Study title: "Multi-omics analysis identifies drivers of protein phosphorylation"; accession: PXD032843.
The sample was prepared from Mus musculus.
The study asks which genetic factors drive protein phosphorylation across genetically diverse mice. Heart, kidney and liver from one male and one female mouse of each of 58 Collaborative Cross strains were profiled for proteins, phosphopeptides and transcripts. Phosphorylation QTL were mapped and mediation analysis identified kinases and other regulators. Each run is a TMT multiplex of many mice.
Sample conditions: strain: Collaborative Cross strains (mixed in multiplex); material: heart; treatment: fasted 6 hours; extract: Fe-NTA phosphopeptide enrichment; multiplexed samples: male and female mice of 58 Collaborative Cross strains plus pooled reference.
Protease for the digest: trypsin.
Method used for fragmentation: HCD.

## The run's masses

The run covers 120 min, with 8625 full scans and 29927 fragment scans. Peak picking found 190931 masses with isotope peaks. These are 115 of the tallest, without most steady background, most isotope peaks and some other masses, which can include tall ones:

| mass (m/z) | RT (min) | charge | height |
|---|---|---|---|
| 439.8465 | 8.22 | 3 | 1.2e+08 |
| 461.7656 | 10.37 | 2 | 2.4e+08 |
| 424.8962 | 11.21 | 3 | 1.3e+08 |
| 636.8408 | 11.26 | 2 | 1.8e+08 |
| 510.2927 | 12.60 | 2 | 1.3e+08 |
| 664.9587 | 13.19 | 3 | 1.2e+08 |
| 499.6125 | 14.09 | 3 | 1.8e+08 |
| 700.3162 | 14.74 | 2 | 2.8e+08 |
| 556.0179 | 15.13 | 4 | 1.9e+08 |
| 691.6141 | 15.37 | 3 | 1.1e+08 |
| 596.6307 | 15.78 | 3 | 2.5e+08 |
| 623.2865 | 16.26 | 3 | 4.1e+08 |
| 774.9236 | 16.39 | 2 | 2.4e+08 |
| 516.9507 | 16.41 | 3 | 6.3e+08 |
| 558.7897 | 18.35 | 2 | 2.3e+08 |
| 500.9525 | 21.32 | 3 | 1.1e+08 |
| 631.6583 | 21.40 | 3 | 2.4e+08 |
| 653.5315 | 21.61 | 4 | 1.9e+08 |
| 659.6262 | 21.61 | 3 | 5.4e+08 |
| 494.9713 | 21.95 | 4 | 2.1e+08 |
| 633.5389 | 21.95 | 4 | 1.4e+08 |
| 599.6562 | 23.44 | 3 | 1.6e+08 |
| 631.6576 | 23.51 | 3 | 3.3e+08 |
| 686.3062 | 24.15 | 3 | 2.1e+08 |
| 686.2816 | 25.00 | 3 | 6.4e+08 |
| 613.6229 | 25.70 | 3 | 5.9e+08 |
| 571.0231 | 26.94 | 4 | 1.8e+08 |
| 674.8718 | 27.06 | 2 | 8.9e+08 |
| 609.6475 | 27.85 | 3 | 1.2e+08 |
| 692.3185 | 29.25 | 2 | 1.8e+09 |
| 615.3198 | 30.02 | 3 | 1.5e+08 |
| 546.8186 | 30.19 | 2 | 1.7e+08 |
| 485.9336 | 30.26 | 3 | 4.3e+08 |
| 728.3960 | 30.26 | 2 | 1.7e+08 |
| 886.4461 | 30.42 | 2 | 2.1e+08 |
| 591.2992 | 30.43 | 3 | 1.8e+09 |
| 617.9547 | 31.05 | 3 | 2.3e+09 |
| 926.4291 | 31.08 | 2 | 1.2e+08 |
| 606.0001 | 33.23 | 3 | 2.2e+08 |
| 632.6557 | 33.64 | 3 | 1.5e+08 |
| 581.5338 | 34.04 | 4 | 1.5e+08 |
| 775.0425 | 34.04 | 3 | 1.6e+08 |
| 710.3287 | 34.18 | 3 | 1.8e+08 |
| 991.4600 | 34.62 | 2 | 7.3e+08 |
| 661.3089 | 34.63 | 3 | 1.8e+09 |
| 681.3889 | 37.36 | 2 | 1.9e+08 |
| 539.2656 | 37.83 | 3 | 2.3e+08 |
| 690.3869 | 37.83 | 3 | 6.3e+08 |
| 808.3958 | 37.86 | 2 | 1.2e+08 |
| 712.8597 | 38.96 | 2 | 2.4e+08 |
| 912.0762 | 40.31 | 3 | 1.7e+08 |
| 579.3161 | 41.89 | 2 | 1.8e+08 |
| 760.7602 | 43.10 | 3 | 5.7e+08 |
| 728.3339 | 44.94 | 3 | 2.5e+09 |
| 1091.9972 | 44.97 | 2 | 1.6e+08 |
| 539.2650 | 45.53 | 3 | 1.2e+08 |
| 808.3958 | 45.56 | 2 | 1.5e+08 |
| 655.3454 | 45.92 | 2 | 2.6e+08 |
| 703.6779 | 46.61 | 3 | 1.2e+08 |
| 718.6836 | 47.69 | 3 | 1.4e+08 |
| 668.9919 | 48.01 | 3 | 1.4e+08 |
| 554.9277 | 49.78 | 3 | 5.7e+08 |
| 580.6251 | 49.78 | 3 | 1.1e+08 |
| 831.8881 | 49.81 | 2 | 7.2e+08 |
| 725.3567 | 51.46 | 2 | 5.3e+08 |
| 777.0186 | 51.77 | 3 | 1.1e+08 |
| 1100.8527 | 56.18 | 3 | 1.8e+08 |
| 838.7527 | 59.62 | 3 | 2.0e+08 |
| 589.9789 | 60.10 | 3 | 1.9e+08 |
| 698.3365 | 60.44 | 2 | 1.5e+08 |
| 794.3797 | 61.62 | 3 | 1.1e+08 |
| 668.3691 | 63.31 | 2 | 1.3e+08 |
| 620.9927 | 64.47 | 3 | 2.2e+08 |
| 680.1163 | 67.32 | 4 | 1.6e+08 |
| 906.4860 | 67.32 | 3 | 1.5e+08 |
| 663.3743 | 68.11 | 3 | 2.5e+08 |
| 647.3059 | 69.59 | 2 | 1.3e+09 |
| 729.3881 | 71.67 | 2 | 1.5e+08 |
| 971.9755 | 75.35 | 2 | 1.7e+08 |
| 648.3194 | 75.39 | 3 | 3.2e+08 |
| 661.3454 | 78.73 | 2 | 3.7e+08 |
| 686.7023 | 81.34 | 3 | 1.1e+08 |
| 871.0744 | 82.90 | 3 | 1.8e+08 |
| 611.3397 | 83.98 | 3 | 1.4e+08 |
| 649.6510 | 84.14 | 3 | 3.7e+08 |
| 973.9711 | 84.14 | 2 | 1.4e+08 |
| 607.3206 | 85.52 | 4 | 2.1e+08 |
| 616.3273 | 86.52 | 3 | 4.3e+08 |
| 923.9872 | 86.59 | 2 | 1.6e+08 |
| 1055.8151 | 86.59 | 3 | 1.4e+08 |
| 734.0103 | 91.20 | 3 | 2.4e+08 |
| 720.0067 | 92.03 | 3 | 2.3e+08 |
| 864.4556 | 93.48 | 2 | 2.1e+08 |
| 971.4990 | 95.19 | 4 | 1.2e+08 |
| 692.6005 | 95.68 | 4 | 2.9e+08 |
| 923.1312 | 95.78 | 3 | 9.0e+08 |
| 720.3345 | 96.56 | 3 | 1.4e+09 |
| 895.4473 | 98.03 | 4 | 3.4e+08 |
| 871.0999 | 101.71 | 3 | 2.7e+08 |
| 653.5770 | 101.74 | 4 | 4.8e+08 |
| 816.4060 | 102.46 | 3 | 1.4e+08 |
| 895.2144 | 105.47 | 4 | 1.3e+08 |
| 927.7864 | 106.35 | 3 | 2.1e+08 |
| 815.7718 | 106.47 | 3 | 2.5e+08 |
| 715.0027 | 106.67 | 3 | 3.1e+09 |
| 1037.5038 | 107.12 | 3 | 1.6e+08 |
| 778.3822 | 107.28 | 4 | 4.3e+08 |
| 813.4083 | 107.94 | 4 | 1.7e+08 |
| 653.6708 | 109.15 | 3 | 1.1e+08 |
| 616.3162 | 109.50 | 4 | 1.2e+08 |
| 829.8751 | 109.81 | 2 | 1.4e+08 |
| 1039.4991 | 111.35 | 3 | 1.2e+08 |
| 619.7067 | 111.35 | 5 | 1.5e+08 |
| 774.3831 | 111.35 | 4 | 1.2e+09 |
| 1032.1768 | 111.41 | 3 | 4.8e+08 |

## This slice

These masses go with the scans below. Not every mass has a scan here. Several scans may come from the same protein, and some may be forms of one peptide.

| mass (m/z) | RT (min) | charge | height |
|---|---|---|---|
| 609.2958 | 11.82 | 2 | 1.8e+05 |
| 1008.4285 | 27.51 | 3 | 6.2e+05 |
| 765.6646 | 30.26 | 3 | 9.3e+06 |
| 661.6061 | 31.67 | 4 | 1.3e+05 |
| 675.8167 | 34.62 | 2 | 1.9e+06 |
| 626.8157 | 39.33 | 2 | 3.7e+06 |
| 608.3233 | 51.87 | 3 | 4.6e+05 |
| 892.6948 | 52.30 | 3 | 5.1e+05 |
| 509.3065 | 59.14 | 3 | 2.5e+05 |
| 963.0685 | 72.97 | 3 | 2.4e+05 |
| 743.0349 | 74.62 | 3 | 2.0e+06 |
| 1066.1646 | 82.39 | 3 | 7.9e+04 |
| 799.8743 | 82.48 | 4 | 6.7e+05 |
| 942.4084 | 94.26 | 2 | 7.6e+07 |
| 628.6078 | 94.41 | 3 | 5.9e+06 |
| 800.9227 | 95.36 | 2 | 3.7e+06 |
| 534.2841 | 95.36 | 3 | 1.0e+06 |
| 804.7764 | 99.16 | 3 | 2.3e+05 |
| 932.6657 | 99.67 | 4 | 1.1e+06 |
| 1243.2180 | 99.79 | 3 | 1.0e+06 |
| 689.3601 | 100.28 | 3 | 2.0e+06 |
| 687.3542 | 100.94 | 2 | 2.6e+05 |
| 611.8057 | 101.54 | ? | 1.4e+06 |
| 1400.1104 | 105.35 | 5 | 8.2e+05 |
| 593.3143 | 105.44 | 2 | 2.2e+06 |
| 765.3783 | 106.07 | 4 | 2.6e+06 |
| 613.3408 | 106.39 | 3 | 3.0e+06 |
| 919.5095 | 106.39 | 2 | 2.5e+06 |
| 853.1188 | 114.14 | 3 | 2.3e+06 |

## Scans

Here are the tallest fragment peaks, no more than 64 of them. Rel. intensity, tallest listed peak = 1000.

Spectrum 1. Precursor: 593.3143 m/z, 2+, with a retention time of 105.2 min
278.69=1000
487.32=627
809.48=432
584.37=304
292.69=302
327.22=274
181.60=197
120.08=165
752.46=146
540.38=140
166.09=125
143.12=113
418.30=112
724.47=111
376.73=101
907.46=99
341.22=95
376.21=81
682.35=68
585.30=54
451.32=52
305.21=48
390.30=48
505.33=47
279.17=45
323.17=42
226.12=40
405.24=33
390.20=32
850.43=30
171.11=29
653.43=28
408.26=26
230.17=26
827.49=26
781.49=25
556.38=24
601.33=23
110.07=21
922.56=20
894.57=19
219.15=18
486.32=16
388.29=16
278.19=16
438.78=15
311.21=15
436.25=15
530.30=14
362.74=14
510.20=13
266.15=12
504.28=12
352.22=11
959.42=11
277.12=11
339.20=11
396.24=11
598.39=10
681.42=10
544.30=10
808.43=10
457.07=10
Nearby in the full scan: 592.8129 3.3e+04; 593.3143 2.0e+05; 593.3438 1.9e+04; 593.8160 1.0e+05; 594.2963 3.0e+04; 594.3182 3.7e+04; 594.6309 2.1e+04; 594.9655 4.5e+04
Explained peaks:
ion	m/z
imm. F	120.08
int. GL-CO	143.12
y1	166.09
int. GL	171.11
int. PAG	226.12
int. PPA	266.15
y2	279.17
cleaved tag	305.21
int. PPAG	323.17
int. PAGL	339.20
a1	390.30
b1	418.30
int. PPAGL	436.25
b2-H3PO4	487.32
y5	504.28
b3-H3PO4	584.37
b2	585.30
y6	601.33
b4-H3PO4	681.42
b3	682.35
b5-H3PO4	752.46
b6-H3PO4	809.48
b5	850.43
b6	907.46
b7-H3PO4	922.56
Rank 1: [TMTpro]-LS[Phospho]PPAGLF (secure, 99%)
Protein: Signal transducer and activator of transcription 5A (Stat5a, P42230)

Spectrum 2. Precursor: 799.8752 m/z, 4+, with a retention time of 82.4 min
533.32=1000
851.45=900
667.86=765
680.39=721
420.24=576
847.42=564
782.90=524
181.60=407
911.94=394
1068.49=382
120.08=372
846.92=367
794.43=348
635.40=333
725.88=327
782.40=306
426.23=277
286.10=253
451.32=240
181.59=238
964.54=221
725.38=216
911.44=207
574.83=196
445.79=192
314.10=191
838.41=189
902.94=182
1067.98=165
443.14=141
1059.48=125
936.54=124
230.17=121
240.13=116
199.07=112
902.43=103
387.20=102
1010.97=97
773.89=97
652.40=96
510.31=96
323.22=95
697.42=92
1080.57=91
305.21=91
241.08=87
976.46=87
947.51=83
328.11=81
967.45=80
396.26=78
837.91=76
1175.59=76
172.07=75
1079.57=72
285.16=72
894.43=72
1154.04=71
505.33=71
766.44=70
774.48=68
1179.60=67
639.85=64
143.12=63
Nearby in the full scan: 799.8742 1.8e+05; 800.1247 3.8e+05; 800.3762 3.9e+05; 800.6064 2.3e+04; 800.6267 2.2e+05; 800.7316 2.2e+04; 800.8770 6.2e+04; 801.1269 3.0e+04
Explained peaks:
ion	m/z
imm. F	120.08
int. NG	172.07
int. NGL	285.16
cleaved tag	305.21
y4 2+	396.26
b1	420.24
y5 2+	445.79
y1	451.32
a2	505.33
y6 2+	510.31
b2	533.32
y7 2+	574.83
y3	635.40
a3	652.40
y9 2+	667.86
b3	680.39
y10 2+	725.38
y10 2+ iso1	725.88
a4	766.44
y11-NH3 2+	773.89
y4-NH3	774.48
y11 2+	782.40
y11 2+ iso1	782.90
b4	794.43
y12-H2O 2+	837.91
y12-NH3 2+	838.41
y12 2+	846.92
y12 2+ iso1	847.42
b5	851.45
y13-H2O 2+	902.43
y13-H2O 2+ iso1	902.94
y13 2+	911.44
y13 2+ iso1	911.94
a6	936.54
b6-NH3	947.51
b6	964.54
y14-NH3 2+	967.45
y16-H3PO4 2+	1067.98
y16-H3PO4 2+ iso1	1068.49
b7	1079.57
b7 iso1	1080.57
Rank 1: [TMTpro]-DLFNGLDS[Phospho]EEENDGEEEVRPSK[TMTpro] (secure, 99%)
Protein: LysM and putative peptidoglycan-binding domain-containing protein 1 (Lysmd1, Q9D0E3)

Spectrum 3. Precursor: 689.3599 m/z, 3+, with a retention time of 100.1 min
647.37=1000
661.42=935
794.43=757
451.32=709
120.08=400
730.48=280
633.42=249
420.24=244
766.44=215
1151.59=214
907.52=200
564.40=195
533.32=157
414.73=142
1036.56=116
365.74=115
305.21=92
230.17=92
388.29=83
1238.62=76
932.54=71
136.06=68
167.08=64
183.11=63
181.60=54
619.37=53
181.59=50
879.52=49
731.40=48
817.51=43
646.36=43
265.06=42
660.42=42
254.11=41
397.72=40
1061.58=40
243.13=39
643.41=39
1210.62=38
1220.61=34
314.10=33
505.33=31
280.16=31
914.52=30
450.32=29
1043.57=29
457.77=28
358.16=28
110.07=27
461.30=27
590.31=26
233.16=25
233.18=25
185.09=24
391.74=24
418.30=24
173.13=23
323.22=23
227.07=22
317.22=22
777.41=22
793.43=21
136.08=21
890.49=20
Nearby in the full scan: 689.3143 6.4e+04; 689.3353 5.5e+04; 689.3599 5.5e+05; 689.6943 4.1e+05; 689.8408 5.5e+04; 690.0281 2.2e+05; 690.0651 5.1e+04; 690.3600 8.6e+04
Explained peaks:
ion	m/z
imm. F	120.08
int. SP-H2O	167.08
int. SP	185.09
int. LE	243.13
int. PS[Phospho]	265.06
cleaved tag	305.21
y3-H3PO4 2+	317.22
int. LED	358.16
y4-H3PO4 2+	365.74
y4 2+	414.73
b1	420.24
y1	451.32
a2	505.33
b2	533.32
y2	564.40
a3	619.37
y3-H3PO4	633.42
b3	647.37
y4-H3PO4	730.48
y3	731.40
a4	766.44
b4-NH3	777.41
b4	794.43
y5-H3PO4	817.51
a5	879.52
b5-NH3	890.49
b5	907.52
y6-H3PO4	932.54
b6	1036.56
y7-H3PO4	1061.58
b7	1151.59
a8	1210.62
b8-H2O	1220.61
b8	1238.62
Rank 1: [TMTpro]-DLNFLEDSPS[Phospho]LK[TMTpro] (secure, 99%)
Protein: Serine/threonine-protein kinase SIK2 (Sik2, Q8CFH6)

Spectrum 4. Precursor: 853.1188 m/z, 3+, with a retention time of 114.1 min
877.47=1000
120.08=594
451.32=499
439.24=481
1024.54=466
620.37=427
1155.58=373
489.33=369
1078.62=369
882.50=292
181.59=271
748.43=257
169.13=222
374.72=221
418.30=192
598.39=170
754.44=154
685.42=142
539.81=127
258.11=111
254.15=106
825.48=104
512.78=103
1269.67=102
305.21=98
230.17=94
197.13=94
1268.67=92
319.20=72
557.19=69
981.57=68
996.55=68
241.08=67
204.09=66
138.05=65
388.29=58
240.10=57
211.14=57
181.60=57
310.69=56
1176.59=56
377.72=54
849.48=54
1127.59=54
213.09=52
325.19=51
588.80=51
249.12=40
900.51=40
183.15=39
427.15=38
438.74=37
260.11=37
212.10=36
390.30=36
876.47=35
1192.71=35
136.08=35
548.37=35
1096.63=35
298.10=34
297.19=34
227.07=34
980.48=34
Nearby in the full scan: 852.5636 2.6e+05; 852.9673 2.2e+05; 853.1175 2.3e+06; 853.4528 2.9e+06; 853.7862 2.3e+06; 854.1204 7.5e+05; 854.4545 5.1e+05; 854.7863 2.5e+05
Explained peaks:
ion	m/z
imm. F	120.08
int. PV-CO	169.13
int. LP-CO	183.15
int. PV	197.13
int. LP	211.14
int. QE-H2O	240.10
int. PVG	254.15
int. QE	258.11
int. MQ	260.11
cleaved tag	305.21
int. PVGA	325.19
y4-H3PO4 2+	377.72
a1	390.30
b1	418.30
y1	451.32
b2	489.33
y8-H3PO4 2+	539.81
y8 2+	588.80
y2	598.39
b3	620.37
y3	685.42
b4	748.43
y4-H3PO4	754.44
y5-H3PO4	825.48
a5	849.48
b5	877.47
y6-H3PO4	882.50
y6	980.48
y7-H3PO4	981.57
a6	996.55
b6	1024.54
y8-H3PO4	1078.62
a7	1127.59
b7	1155.58
y8	1176.59
b8	1268.67
b8 iso1	1269.67
Rank 1: [TMTpro]-LAMQEFMILPVGAS[Phospho]SFK[TMTpro] (secure, 98%)
Protein: Beta-enolase (Eno3, P21550)

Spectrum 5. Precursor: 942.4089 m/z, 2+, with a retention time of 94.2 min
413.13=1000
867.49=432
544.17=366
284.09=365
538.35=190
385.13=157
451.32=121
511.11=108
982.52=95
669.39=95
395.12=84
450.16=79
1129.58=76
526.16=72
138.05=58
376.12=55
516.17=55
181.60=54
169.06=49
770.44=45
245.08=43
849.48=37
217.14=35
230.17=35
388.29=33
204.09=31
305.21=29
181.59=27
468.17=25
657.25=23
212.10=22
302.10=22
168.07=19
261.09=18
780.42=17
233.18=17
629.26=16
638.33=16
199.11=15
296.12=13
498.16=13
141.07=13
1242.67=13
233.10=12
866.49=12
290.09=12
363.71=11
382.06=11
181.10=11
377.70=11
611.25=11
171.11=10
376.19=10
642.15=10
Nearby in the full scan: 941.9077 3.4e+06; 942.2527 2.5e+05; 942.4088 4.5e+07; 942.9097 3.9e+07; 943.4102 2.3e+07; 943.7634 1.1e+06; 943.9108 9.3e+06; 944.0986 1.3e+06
Explained peaks:
ion	m/z
b2-H3PO4	169.06
int. PT-CO	171.11
int. PT-H2O	181.10
int. PT	199.11
int. TM	233.10
int. DE	245.08
int. EM	261.09
b3-H3PO4	284.09
int. GDE	302.10
cleaved tag	305.21
int. DEM	376.12
int. IFD	376.19
b3	382.06
b4-H3PO4	413.13
y1	451.32
b4	511.11
y2	538.35
b5-H3PO4	544.17
b5	642.15
b6-H3PO4	657.25
y3	669.39
y4	770.44
y5-H2O	849.48
y5	867.49
y6	982.52
y7	1129.58
y8	1242.67
Rank 1: [Acetyl]-S[Phospho]GDEMIFDPTMSK[TMTpro] (secure, 99%)
Protein: Eukaryotic translation initiation factor 2 subunit 2 (Eif2s2, Q99L45)

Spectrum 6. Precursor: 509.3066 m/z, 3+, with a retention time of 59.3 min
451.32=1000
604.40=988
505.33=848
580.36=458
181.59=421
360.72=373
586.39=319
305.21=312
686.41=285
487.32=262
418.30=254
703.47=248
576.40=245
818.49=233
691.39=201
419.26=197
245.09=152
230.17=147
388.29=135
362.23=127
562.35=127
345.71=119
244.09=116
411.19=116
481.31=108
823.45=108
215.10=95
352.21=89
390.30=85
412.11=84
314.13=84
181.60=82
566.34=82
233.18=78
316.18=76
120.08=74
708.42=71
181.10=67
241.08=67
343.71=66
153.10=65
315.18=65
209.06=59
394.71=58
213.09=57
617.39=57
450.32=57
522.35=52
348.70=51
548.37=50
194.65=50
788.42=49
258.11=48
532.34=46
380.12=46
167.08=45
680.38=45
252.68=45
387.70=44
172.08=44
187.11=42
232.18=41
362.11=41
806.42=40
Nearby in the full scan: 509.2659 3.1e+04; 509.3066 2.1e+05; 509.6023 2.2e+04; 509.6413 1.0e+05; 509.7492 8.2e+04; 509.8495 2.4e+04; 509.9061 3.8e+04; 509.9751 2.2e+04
Explained peaks:
ion	m/z
int. SV	187.11
int. VD	215.10
int. DQ	244.09
int. QE	258.11
cleaved tag	305.21
y3-H2O 2+	345.71
a1	390.30
b1	418.30
y1	451.32
b2-H2O	487.32
b2	505.33
y2-H2O	562.35
a3	576.40
y2	580.36
b3-H2O	586.39
b3	604.40
y3-NH3	691.39
b4	703.47
y3	708.42
y4-NH3	806.42
b5	818.49
y4	823.45
Rank 1: [TMTpro]-LSVVDQEK[TMTpro] (secure, 99%)
Protein: Beta-enolase (Eno3, P21550)

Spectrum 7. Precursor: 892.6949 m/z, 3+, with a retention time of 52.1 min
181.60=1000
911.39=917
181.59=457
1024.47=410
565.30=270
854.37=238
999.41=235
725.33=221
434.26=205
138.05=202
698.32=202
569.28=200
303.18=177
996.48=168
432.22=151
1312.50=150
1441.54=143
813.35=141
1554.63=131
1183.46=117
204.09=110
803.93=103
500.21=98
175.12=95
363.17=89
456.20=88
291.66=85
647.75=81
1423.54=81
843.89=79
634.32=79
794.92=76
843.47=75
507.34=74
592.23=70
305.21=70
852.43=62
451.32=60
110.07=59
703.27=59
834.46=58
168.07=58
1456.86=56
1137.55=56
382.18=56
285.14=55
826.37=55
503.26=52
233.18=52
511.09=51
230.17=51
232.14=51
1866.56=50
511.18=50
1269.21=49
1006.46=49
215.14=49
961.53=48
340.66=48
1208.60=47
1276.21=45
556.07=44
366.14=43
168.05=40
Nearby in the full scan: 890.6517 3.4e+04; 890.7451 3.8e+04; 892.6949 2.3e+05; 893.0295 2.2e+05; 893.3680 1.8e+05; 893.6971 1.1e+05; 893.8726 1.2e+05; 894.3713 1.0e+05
Explained peaks:
ion	m/z
imm. H	110.07
y1	175.12
y2	232.14
y5 2+	285.14
y3	303.18
cleaved tag	305.21
y6-H2O 2+	340.66
y4	432.22
b1	434.26
y9 2+	500.21
int. EDEH	511.18
b2	565.30
y5	569.28
y11-H3PO4 2+	592.23
y6	698.32
b3	725.33
y7	813.35
a4	826.37
b4	854.37
b5	911.39
a6	996.48
y9	999.41
b6-H2O	1006.46
b6	1024.47
b7	1137.55
y11-H3PO4	1183.46
y12-H3PO4	1312.50
y13-H3PO4	1441.54
y14-H3PO4	1554.63
Rank 1: [TMTpro]-EMC[Carbamidomethyl]EGLLEES[Phospho]DGEDEHEAGR (secure, 99%)
Protein: Ribosome biogenesis protein NOP53 (Nop53, Q8BK35)

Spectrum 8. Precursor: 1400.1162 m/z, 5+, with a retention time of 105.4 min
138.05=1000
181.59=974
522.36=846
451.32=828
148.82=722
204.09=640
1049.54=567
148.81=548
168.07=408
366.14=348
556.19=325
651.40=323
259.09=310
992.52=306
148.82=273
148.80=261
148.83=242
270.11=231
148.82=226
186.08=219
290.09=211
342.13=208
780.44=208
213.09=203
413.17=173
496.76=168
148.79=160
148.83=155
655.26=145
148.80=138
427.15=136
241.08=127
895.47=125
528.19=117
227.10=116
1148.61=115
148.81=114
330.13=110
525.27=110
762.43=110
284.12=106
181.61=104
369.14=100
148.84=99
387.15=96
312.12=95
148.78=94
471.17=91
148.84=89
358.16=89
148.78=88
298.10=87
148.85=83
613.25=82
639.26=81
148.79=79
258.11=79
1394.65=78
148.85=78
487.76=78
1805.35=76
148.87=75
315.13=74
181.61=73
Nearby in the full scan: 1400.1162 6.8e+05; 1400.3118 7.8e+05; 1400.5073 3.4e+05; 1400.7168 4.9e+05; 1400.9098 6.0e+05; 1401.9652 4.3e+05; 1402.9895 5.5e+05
Explained peaks: no ion series assigned
Rank 1: no peptide assigned

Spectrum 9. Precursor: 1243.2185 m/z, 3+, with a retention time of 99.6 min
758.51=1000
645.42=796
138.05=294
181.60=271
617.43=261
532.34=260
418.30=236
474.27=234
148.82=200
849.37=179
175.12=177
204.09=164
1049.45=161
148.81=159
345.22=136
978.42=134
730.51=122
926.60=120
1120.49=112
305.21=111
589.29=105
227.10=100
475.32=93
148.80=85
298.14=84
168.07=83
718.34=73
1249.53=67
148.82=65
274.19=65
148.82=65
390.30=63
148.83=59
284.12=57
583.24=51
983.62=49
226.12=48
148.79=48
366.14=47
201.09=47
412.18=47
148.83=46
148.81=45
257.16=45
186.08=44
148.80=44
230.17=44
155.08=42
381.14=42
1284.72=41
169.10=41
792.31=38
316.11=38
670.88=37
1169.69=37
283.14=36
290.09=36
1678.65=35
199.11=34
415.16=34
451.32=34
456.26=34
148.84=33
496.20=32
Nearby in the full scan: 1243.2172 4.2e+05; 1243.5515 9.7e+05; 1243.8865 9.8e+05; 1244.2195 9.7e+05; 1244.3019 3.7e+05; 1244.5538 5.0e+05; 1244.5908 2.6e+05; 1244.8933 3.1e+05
Explained peaks:
ion	m/z
int. GP	155.08
int. PA	169.10
y1	175.12
int. PE-CO	199.11
int. EA	201.09
int. PAG	226.12
int. PE	227.10
y2-NH3	257.16
y2	274.19
int. PAGG	283.14
int. GPE	284.12
int. PEA	298.14
cleaved tag	305.21
int. DEA	316.11
y3	345.22
a1	390.30
int. PAGGE	412.18
b1	418.30
y4-H2O	456.26
y4	474.27
b2	475.32
b3	532.34
y5	589.29
a4	617.43
b4	645.42
y6	718.34
a5	730.51
b5	758.51
y7	849.37
b7	926.60
y8	978.42
b8	983.62
y9	1049.45
y10	1120.49
b10	1169.69
y11	1249.53
Rank 1: [TMTpro]-LGGLLPAGGENGPEATDVS[Phospho]DEDEAAEMEDEAVR (uncertain, 55%); alternatively [TMTpro]-LGGLLPAGGENGPEAT[Phospho]DVSDEDEAAEMEDEAVR (uncertain, 45%)
These differ only in where the modification sits.
Protein: 1-phosphatidylinositol 4,5-bisphosphate phosphodiesterase delta-1 (Plcd1, Q8R3B1)

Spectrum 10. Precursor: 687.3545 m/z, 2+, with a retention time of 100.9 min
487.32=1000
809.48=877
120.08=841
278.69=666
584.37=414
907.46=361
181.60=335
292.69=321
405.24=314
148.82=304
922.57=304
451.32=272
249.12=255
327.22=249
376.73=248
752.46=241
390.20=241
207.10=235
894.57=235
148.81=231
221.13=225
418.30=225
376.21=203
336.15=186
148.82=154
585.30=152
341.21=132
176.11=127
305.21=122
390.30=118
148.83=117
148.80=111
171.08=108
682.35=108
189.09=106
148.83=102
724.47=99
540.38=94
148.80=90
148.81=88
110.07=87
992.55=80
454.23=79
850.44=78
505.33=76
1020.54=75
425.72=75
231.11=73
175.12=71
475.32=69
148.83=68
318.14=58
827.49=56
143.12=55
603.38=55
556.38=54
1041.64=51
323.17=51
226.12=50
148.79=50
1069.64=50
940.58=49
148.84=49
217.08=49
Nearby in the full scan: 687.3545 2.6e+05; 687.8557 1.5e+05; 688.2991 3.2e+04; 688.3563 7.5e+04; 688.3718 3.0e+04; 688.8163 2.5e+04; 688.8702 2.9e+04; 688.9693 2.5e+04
Against scan 1, this peptide measures about 188.08 Da heavier. Recurring here: that scan's b1, b2, b3, b5 and b6.
Explained peaks:
ion	m/z
imm. F	120.08
y2-H2O	189.09
y2	207.10
int. FT-CO	221.13
int. PAG	226.12
int. FT-H2O	231.11
int. FT	249.12
cleaved tag	305.21
int. PPAG	323.17
y3-H2O	336.15
a1	390.30
b1	418.30
b2-H3PO4	487.32
b3-H3PO4	584.37
b2	585.30
b3	682.35
b5-H3PO4	752.46
b6-H3PO4	809.48
b5	850.44
b6	907.46
b7-H3PO4	922.57
a7	992.55
b7	1020.54
b8-H3PO4	1069.64
Rank 1: [TMTpro]-LS[Phospho]PPAGLFTS (secure, 99%)
Protein: Signal transducer and activator of transcription 5A (Stat5a, P42230)

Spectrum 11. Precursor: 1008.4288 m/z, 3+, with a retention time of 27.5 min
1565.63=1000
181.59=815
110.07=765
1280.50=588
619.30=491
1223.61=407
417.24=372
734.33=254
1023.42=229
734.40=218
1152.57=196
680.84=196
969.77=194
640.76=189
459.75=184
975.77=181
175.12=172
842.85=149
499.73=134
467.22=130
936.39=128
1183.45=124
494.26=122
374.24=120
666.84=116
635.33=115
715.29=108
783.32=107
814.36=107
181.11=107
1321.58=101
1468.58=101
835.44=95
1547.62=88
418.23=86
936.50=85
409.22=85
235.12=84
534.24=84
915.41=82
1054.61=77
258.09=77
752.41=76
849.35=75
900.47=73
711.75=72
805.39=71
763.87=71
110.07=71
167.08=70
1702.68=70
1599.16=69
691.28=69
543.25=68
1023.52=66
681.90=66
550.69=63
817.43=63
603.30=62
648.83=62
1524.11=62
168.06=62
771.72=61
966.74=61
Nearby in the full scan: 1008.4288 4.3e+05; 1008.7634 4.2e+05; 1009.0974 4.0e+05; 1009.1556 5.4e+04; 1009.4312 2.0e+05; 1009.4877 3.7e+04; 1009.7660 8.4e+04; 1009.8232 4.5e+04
Explained peaks:
ion	m/z
imm. H	110.07
y1	175.12
int. HP	235.12
int. PC[Carbamidomethyl]	258.09
y3	417.24
y5	619.30
b4-H3PO4	635.33
y11 2+	640.76
b11-H3PO4 2+	680.84
y12 2+	691.28
b4-H2O	715.29
y6	734.33
b5-H3PO4	734.40
y14 2+	783.32
b5-H2O	814.36
b6-H3PO4	835.44
y15-H2O 2+	842.85
y7	849.35
b6-H2O	915.41
y8	936.39
b7-H3PO4	936.50
p-H3PO4 3+	975.77
y9	1023.42
b8-H3PO4	1023.52
b9-H3PO4	1152.57
y10	1183.45
b10-H3PO4	1223.61
y11	1280.50
b10	1321.58
y13	1468.58
y14-H2O	1547.62
y14	1565.63
y15	1702.68
Rank 1: [TMTpro]-S[Phospho]SSSVTTSEAHPSTPC[Carbamidomethyl]SSDDSDLER (favoured, 80%); alternatively [TMTpro]-SS[Phospho]SSVTTSEAHPSTPC[Carbamidomethyl]SSDDSDLER (outside chance, 10%); alternatively [TMTpro]-SSS[Phospho]SVTTSEAHPSTPC[Carbamidomethyl]SSDDSDLER (outside chance, 5%)
These differ only in where the modification sits.
Protein: Vasodilator-stimulated phosphoprotein (Vasp, P70460)

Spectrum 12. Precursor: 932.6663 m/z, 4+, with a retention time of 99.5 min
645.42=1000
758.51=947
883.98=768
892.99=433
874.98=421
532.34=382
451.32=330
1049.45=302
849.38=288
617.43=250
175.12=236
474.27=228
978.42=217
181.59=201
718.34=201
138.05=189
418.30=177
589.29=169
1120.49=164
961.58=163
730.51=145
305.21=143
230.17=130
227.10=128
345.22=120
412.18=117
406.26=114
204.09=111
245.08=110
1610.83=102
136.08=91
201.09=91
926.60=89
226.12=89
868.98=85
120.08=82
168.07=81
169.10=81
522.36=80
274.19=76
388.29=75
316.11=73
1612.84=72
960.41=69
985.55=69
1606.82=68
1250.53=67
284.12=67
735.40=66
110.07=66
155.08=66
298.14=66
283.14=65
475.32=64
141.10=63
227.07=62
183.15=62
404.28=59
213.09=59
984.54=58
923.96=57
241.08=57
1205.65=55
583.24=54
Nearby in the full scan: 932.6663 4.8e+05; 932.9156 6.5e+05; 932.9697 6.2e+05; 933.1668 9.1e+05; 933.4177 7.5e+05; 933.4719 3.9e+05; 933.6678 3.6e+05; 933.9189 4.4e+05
Explained peaks:
ion	m/z
int. PA-CO	141.10
int. GP	155.08
int. PA	169.10
y1	175.12
int. EA	201.09
int. PAG	226.12
int. DE-H2O	227.07
int. PE	227.10
int. DE	245.08
y2	274.19
int. PAGG	283.14
int. GPE	284.12
int. PEA	298.14
cleaved tag	305.21
int. DEA	316.11
y3	345.22
int. PAGGE	412.18
b1	418.30
y4	474.27
b2	475.32
b3	532.34
y5	589.29
a4	617.43
b4	645.42
y6	718.34
a5	730.51
b5	758.51
y7	849.38
b7	926.60
y8-H2O	960.41
y8	978.42
y9	1049.45
y10	1120.49
Rank 1: [TMTpro]-LGGLLPAGGENGPEATDVS[Phospho]DEDEAAEMEDEAVR (favoured, 65%); alternatively [TMTpro]-LGGLLPAGGENGPEAT[Phospho]DVSDEDEAAEMEDEAVR (outside chance, 35%)
These differ only in where the modification sits.
Protein: 1-phosphatidylinositol 4,5-bisphosphate phosphodiesterase delta-1 (Plcd1, Q8R3B1)

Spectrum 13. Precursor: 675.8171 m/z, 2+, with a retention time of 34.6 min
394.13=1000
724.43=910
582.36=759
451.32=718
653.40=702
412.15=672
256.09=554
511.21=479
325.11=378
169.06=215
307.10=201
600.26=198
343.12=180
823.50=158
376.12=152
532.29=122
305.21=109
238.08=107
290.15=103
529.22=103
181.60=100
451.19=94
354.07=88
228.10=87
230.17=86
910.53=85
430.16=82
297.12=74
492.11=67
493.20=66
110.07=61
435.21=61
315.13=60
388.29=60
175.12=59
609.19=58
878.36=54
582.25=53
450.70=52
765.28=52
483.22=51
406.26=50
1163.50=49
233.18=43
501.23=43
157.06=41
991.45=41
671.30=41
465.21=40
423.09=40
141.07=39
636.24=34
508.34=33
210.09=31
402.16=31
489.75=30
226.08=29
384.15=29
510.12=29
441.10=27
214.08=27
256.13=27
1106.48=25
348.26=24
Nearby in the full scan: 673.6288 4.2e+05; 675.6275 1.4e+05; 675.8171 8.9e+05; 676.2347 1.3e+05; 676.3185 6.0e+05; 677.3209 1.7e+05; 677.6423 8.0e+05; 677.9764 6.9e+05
Explained peaks:
ion	m/z
b2-H2O	169.06
b3-H3PO4	256.09
cleaved tag	305.21
b4-H3PO4	343.12
b3	354.07
b4-H2O	423.09
b5-H3PO4	430.16
b4	441.10
y1	451.32
b5-H2O	510.12
b6-H3PO4	529.22
y2	582.36
b7-H3PO4	600.26
b6-H2O	609.19
y3	653.40
b8-H3PO4	671.30
y4	724.43
y5	823.50
y6	910.53
Rank 1: [Acetyl]-SGS[Phospho]SSVAAMK[TMTpro] (uncertain, 55%); alternatively [Acetyl]-S[Phospho]GSSSVAAMK[TMTpro] (uncertain, 40%)
These differ only in where the modification sits.
Protein: Guanine nucleotide-binding protein G(I)/G(S)/G(O) subunit gamma-5 (Gng5, Q80SZ7)

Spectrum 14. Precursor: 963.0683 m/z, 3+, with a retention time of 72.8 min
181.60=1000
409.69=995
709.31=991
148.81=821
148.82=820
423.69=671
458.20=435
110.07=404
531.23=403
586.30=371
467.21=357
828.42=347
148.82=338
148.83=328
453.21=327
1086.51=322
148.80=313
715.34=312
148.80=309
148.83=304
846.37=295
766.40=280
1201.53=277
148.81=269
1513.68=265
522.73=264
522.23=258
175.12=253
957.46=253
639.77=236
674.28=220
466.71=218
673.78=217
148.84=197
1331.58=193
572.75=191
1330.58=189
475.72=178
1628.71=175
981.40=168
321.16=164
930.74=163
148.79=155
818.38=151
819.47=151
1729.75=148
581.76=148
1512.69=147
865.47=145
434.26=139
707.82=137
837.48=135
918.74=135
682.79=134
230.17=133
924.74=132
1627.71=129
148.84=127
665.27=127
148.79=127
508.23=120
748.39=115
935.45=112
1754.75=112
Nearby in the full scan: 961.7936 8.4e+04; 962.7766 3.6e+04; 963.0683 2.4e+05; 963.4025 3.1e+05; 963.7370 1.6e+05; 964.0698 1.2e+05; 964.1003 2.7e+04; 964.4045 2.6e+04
Explained peaks:
ion	m/z
imm. H	110.07
y1	175.12
y2-NH3	321.16
b4 2+	423.69
b1	434.26
b5-H2O 2+	458.20
b5 2+	467.21
b6-H2O 2+	522.23
b6-H2O 2+ iso1	522.73
b6 2+	531.23
b7-H2O 2+	572.75
b7 2+	581.76
y4	586.30
b9-H3PO4 2+	673.78
b9-H3PO4 2+ iso1	674.28
b3	709.31
y5	715.34
a4	818.38
y6	828.42
b4	846.37
y7	957.46
b14-H3PO4 2+	981.40
y8	1086.51
y9	1201.53
y10	1330.58
y10 iso1	1331.58
y12-H3PO4	1512.69
y12-H3PO4 iso1	1513.68
y13-H3PO4	1627.71
y13-H3PO4 iso1	1628.71
Rank 1: [TMTpro]-EC[Carbamidomethyl]DHSQTDS[Phospho]LEDEEIETFYR (probable, 85%); alternatively [TMTpro]-EC[Carbamidomethyl]DHS[Phospho]QTDSLEDEEIETFYR (outside chance, 10%)
These differ only in where the modification sits.
Protein: 1-phosphatidylinositol 4,5-bisphosphate phosphodiesterase delta-1 (Plcd1, Q8R3B1)

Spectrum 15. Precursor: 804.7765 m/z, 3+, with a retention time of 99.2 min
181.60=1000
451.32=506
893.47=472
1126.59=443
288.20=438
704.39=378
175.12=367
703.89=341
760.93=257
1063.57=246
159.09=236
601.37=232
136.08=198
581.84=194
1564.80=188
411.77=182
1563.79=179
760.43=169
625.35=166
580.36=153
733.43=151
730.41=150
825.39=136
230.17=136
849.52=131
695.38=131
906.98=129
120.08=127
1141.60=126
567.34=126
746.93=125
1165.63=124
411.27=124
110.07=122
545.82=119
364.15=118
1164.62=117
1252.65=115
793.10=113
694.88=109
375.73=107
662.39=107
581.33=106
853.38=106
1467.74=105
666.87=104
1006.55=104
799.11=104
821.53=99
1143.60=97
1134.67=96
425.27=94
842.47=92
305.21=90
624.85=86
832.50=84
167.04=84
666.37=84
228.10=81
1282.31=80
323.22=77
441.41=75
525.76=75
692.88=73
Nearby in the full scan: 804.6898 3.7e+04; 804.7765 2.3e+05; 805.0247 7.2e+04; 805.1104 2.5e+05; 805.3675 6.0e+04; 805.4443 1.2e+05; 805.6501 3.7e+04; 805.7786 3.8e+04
Explained peaks:
ion	m/z
imm. F	120.08
imm. Y	136.08
y1	175.12
y2	288.20
cleaved tag	305.21
int. YEA	364.15
b4 2+	375.73
b5 2+	425.27
b8 2+	545.82
b9 2+	581.33
y5	601.37
b10 2+	624.85
b3-NH3	662.39
b11-H2O 2+	666.37
b11-H2O 2+ iso1	666.87
b12-H2O 2+	694.88
b12-H2O 2+ iso1	695.38
b12 2+	703.89
b12 2+ iso1	704.39
y6	730.41
b4-NH3	733.43
b13 2+	760.43
b13 2+ iso1	760.93
p-NH3 3+	799.11
a5	821.53
b5-NH3	832.50
b5	849.52
y7	893.47
y8	1006.55
y9	1063.57
y10	1164.62
y10 iso1	1165.63
y15	1563.79
y15 iso1	1564.80
Rank 1: [TMTpro]-FRAAVPSGASTGIYEALELR (secure, 99%)
Protein: Beta-enolase (Eno3, P21550) (or a close relative)

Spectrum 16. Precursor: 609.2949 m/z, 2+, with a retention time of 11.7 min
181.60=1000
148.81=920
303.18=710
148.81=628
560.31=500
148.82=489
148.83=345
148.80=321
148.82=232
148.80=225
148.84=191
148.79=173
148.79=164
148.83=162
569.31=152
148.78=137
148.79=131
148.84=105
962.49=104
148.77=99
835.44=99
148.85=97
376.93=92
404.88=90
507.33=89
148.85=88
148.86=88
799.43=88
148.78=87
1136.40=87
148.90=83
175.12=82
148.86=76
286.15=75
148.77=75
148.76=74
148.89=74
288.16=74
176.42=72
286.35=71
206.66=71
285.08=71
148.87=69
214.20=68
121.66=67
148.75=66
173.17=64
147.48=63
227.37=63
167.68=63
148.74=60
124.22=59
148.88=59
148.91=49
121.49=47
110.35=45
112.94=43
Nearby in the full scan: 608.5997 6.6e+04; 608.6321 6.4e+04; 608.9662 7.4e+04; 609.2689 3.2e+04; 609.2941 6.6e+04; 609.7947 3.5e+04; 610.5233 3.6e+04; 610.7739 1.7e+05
Explained peaks: no ion series assigned
Rank 1: no confident match

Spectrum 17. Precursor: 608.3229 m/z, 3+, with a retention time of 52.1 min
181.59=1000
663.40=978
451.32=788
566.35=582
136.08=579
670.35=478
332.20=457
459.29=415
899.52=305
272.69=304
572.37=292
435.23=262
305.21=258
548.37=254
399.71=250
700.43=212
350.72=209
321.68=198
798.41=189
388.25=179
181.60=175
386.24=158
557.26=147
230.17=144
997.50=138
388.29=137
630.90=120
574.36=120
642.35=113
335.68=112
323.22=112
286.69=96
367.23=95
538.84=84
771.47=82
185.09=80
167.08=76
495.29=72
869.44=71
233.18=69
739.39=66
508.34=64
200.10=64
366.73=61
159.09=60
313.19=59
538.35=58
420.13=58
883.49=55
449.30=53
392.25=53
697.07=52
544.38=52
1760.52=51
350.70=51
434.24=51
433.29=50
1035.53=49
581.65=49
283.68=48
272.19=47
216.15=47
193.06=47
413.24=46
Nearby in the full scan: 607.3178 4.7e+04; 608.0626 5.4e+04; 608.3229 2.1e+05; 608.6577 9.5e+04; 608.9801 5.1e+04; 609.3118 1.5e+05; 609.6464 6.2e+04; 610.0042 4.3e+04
Explained peaks:
ion	m/z
imm. Y	136.08
int. QA	200.10
y2 2+	283.68
cleaved tag	305.21
int. AIQ	313.19
y3 2+	332.20
y1	451.32
b2-H3PO4	459.29
b2	557.26
y2	566.35
b3-H3PO4	572.37
a3	642.35
y3	663.40
b3	670.35
b4-H3PO4	700.43
b5-H3PO4	771.47
b4	798.41
b5	869.44
y5	883.49
b7-H3PO4	899.52
b7	997.50
Rank 1: [TMTpro]-T[Phospho]AIQAAGYPDK[TMTpro] (secure, 99%)
Protein: Beta-enolase (Eno3, P21550)

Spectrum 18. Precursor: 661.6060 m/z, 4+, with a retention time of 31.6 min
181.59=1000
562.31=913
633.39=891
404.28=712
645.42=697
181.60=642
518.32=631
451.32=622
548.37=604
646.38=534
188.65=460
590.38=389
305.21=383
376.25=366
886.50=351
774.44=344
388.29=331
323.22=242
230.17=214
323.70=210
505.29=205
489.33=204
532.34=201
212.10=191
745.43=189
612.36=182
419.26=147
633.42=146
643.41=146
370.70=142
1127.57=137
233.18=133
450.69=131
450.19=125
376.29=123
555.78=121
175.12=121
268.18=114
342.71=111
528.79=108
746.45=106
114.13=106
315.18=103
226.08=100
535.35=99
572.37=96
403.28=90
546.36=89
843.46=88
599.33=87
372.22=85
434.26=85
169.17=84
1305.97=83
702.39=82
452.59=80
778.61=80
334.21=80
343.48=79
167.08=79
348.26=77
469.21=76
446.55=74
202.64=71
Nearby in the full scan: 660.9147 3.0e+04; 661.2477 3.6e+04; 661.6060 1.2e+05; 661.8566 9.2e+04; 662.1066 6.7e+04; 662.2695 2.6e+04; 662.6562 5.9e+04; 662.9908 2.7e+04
Explained peaks:
ion	m/z
cleaved tag	305.21
y3 2+	323.22
a1	376.29
b1	404.28
y1	451.32
b2	518.32
y2	548.37
y3	645.42
b3	646.38
y8-H3PO4 2+	745.43
a4	746.45
b4	774.44
y11-H3PO4 2+	886.50
Rank 1: [TMTpro]-VNQQPNANDK[TMTpro]NS[Phospho]PPK[TMTpro] (secure, 99%)
Protein: Ubiquitin carboxyl-terminal hydrolase 14 (Usp14, Q9JMA1)

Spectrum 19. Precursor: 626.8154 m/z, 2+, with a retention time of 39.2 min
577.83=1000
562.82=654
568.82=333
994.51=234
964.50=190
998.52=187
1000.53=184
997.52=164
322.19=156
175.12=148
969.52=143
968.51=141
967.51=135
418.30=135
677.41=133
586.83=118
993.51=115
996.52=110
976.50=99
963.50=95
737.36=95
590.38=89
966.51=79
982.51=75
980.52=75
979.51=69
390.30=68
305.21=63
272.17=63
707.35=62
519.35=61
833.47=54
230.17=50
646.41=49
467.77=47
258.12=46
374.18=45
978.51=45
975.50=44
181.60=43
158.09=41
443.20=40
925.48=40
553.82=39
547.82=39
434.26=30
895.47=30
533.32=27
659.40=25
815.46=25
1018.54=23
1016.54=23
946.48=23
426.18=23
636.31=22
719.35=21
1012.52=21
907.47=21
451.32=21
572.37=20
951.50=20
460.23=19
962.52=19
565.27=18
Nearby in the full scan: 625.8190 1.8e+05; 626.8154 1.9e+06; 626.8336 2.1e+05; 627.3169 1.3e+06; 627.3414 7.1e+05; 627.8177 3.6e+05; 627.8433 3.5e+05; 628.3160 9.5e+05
Explained peaks:
ion	m/z
y1-NH3	158.09
y1	175.12
cleaved tag	305.21
y2	322.19
a1	390.30
b1	418.30
b2	519.35
y5-H3PO4	565.27
b3-H2O	572.37
p-H3PO4 2+	577.83
b3	590.38
y6-H3PO4	636.31
b4-H2O	659.40
b4	677.41
y7-H3PO4	737.36
b6-H3PO4	833.47
Rank 1: [TMTpro]-ITASSS[Phospho]FR (favoured, 80%); alternatively [TMTpro]-ITASS[Phospho]SFR (outside chance, 15%)
These differ only in where the modification sits.
Protein: Endophilin-A2 (Sh3gl1, Q62419)

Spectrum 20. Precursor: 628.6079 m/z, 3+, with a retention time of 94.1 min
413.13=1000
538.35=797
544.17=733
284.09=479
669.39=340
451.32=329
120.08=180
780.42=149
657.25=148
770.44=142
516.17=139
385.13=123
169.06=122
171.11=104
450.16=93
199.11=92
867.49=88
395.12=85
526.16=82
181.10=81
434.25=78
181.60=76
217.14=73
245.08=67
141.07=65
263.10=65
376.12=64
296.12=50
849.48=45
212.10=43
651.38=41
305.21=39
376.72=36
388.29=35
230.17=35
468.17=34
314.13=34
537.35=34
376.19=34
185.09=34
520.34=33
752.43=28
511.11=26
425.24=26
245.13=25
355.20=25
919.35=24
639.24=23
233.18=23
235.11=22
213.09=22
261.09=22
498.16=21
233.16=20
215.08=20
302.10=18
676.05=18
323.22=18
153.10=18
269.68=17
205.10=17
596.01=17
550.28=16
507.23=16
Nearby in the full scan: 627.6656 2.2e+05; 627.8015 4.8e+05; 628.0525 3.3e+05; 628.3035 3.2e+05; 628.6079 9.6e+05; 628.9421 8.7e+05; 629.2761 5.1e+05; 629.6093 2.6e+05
Same neutral mass as scan 5, at another charge and at about the same time. Recurring here: scan 5's b4, y1, y2, y3, y4 and y5.
Explained peaks:
ion	m/z
imm. F	120.08
b2-H3PO4	169.06
int. PT-CO	171.11
int. PT-H2O	181.10
int. DP-CO	185.09
int. PT	199.11
int. DP	213.09
int. MI-CO	217.14
int. FD-CO	235.11
int. DE	245.08
int. MI	245.13
int. EM	261.09
int. FD	263.10
y2 2+	269.68
b3-H3PO4	284.09
int. DPT-H2O	296.12
int. GDE	302.10
cleaved tag	305.21
int. DPT	314.13
int. DEM	376.12
int. IFD	376.19
y4-H2O 2+	376.72
b4-H3PO4	413.13
y5-H2O 2+	425.24
y5 2+	434.25
y1	451.32
int. MIFD	507.23
b4	511.11
y2-H2O	520.34
y2	538.35
b5-H3PO4	544.17
y3-H2O	651.38
b6-H3PO4	657.25
y3	669.39
y4-H2O	752.43
y4	770.44
y5-H2O	849.48
y5	867.49
b8-H3PO4	919.35
Rank 1: [Acetyl]-S[Phospho]GDEMIFDPTMSK[TMTpro] (secure, 99%)
Protein: Eukaryotic translation initiation factor 2 subunit 2 (Eif2s2, Q99L45)

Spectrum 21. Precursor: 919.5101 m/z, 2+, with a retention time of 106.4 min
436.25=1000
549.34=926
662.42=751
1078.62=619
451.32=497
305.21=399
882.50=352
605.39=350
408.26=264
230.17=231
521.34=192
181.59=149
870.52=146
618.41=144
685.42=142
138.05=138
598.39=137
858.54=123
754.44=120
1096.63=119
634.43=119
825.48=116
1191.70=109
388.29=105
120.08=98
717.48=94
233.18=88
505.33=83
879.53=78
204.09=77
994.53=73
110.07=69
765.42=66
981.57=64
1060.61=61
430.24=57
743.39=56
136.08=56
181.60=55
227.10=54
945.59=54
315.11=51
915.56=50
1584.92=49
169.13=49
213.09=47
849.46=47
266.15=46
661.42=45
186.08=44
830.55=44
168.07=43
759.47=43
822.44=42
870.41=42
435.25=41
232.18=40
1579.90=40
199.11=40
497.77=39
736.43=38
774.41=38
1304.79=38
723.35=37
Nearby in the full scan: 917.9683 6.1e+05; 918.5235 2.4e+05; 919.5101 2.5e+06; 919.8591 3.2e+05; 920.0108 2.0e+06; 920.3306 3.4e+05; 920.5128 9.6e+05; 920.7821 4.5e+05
Relative to scan 4, the neutral mass is about 719.33 Da lighter. Recurring here: that scan's y1, y2 and y3. Shifted by that mass: that scan's b7 to 436.25 (b1 here), b8 to 549.34 (b2 here).
Explained peaks:
ion	m/z
imm. F	120.08
cleaved tag	305.21
a1	408.26
b1	436.25
y1	451.32
a2	521.34
b2	549.34
y2	598.39
a3	634.43
b3	662.42
y3	685.42
y4-H3PO4	754.44
b4	759.47
y5-H3PO4	825.48
a5	830.55
b5	858.54
p-H3PO4 2+	870.52
y6-H3PO4	882.50
b6	915.56
y7-H3PO4	981.57
y8-H3PO4	1078.62
y9-H3PO4	1191.70
y10-H3PO4	1304.79
Rank 1: [TMTpro]-MILPVGAS[Phospho]SFK[TMTpro] (secure, 99%)
Protein: Beta-enolase (Eno3, P21550)

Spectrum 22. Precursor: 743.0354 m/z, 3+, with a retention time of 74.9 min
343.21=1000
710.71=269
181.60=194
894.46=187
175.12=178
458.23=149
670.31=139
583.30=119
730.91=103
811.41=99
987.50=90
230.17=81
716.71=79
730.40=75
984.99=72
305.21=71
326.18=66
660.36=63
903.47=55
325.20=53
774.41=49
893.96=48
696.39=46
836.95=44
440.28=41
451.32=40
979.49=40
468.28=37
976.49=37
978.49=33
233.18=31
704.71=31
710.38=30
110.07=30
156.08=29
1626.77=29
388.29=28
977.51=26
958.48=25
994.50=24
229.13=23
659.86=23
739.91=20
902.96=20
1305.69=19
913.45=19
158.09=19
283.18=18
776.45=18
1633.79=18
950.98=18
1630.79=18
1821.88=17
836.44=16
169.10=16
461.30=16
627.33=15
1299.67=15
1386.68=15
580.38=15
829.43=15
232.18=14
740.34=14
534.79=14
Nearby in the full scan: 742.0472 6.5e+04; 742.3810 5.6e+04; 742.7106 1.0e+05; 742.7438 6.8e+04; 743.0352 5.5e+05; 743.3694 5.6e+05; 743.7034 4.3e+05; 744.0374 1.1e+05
Explained peaks:
ion	m/z
y1-NH3	158.09
int. PA	169.10
y1	175.12
y2-NH3	229.13
cleaved tag	305.21
y3-H2O	325.20
y3-NH3	326.18
y3	343.21
a1	440.28
y4	458.23
b1	468.28
int. FK[TMTpro]	580.38
b2	583.30
y9-H3PO4 2+	659.86
y6	670.31
b3	696.39
p-H3PO4 3+	710.38
b7-H3PO4 2+	730.40
b7-H3PO4 2+ iso1	730.91
b4	811.41
b9-H3PO4 2+	836.44
b10-H3PO4 2+	893.96
b5	958.48
y11-H2O	1626.77
Rank 1: [TMTpro]-YDLDFK[TMTpro]S[Phospho]PDDPAR (secure, 99%)
Protein: Beta-enolase (Eno3, P21550)

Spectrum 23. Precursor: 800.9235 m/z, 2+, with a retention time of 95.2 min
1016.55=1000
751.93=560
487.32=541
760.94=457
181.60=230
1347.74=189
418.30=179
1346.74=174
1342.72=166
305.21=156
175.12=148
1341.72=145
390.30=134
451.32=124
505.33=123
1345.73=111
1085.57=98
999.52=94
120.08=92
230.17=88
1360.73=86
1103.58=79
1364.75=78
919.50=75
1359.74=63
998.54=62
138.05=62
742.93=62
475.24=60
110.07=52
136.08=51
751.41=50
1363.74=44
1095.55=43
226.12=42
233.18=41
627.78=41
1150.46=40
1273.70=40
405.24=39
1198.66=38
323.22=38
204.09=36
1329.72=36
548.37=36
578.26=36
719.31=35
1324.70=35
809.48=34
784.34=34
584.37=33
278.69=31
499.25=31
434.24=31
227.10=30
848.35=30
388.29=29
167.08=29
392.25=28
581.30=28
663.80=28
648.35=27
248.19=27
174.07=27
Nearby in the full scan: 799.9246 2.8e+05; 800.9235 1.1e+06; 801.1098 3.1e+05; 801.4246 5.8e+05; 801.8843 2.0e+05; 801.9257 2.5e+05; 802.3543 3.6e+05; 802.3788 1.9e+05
Against scan 1, the neutral mass is about 415.22 Da heavier. Recurring here: that scan's b1. Moved by the same mass: scan 1's y1 to 581.30 (y5 here), y5 to 919.50 (y9 here), y6 to 1016.55 (y10 here).
Explained peaks:
ion	m/z
imm. F	120.08
y1	175.12
int. PAG	226.12
cleaved tag	305.21
a1	390.30
b1	418.30
y4	434.24
b2-H3PO4	487.32
y5	581.30
b3-H3PO4	584.37
y7	751.41
p-H3PO4 2+	751.93
b6-H3PO4	809.48
y9	919.50
y10-H2O	998.54
y10-NH3	999.52
y10	1016.55
y11-H3PO4	1085.57
Rank 1: [TMTpro]-LS[Phospho]PPAGLFTSAR (secure, 99%)
Protein: Signal transducer and activator of transcription 5A (Stat5a, P42230)

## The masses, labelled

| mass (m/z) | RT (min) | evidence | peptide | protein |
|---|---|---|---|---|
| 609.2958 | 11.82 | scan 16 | no label | - |
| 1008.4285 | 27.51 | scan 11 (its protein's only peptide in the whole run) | [TMTpro]-S[Phospho]SSSVTTSEAHPSTPC[Carbamidomethyl]SSDDSDLER (site uncertain) | Vasp (rests on one peptide) |
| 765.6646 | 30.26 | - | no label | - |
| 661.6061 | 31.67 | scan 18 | [TMTpro]-VNQQPNANDK[TMTpro]NS[Phospho]PPK[TMTpro] | Usp14 |
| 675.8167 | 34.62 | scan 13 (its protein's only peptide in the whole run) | [Acetyl]-SGS[Phospho]SSVAAMK[TMTpro] (site uncertain) | Gng5 (rests on one peptide) |
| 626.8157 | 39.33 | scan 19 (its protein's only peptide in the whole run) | [TMTpro]-ITASSS[Phospho]FR (site uncertain) | Sh3gl1 (rests on one peptide) |
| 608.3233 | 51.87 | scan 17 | [TMTpro]-T[Phospho]AIQAAGYPDK[TMTpro] | Eno3 |
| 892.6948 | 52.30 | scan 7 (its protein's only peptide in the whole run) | [TMTpro]-EMC[Carbamidomethyl]EGLLEES[Phospho]DGEDEHEAGR | Nop53 (rests on one peptide) |
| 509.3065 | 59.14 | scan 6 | [TMTpro]-LSVVDQEK[TMTpro] | Eno3 |
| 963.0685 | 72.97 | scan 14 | [TMTpro]-EC[Carbamidomethyl]DHSQTDS[Phospho]LEDEEIETFYR (site uncertain) | Plcd1 |
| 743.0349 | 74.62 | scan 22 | [TMTpro]-YDLDFK[TMTpro]S[Phospho]PDDPAR | Eno3 |
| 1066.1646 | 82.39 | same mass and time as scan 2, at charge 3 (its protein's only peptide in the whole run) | [TMTpro]-DLFNGLDS[Phospho]EEENDGEEEVRPSK[TMTpro] | Lysmd1 (rests on one peptide) |
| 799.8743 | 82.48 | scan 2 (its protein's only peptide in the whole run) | [TMTpro]-DLFNGLDS[Phospho]EEENDGEEEVRPSK[TMTpro] | Lysmd1 (rests on one peptide) |
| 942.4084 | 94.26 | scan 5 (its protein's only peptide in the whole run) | [Acetyl]-S[Phospho]GDEMIFDPTMSK[TMTpro] | Eif2s2 (rests on one peptide) |
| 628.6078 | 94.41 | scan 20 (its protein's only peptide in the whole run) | [Acetyl]-S[Phospho]GDEMIFDPTMSK[TMTpro] | Eif2s2 (rests on one peptide) |
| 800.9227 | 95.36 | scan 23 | [TMTpro]-LS[Phospho]PPAGLFTSAR | Stat5a |
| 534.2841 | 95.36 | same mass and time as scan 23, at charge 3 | [TMTpro]-LS[Phospho]PPAGLFTSAR | Stat5a |
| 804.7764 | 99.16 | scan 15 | [TMTpro]-FRAAVPSGASTGIYEALELR | Eno3 (or a close relative) |
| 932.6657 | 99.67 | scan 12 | [TMTpro]-LGGLLPAGGENGPEATDVS[Phospho]DEDEAAEMEDEAVR (site uncertain) | Plcd1 |
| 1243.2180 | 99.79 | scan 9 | [TMTpro]-LGGLLPAGGENGPEATDVS[Phospho]DEDEAAEMEDEAVR (site uncertain) | Plcd1 |
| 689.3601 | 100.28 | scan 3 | [TMTpro]-DLNFLEDSPS[Phospho]LK[TMTpro] | Sik2 |
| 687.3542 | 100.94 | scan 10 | [TMTpro]-LS[Phospho]PPAGLFTS | Stat5a |
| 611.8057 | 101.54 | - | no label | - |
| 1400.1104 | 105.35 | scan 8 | no label | - |
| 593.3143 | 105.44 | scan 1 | [TMTpro]-LS[Phospho]PPAGLF | Stat5a |
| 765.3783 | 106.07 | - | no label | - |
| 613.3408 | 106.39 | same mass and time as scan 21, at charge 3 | [TMTpro]-MILPVGAS[Phospho]SFK[TMTpro] | Eno3 |
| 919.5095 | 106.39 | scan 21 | [TMTpro]-MILPVGAS[Phospho]SFK[TMTpro] | Eno3 |
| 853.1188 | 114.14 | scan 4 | [TMTpro]-LAMQEFMILPVGAS[Phospho]SFK[TMTpro] | Eno3 |

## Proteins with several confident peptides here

- Scans 1, 10 and 23: 3 peptides of Signal transducer and activator of transcription 5A (Stat5a, P42230). These scans cover residues 778-789 of its 793 residues.
- Scans 4, 6, 15, 17, 21 and 22: 6 peptides of Beta-enolase (Eno3, P21550). These scans cover residues 31-50, 82-89, 163-179, 229-239 and 257-269 of its 434 residues. 1 of the peptides could also come from a close relative.
- Scans 9, 12 and 14: 2 peptides of 1-phosphatidylinositol 4,5-bisphosphate phosphodiesterase delta-1 (Plcd1, Q8R3B1). These scans cover residues 187-206 and 442-474 of its 756 residues.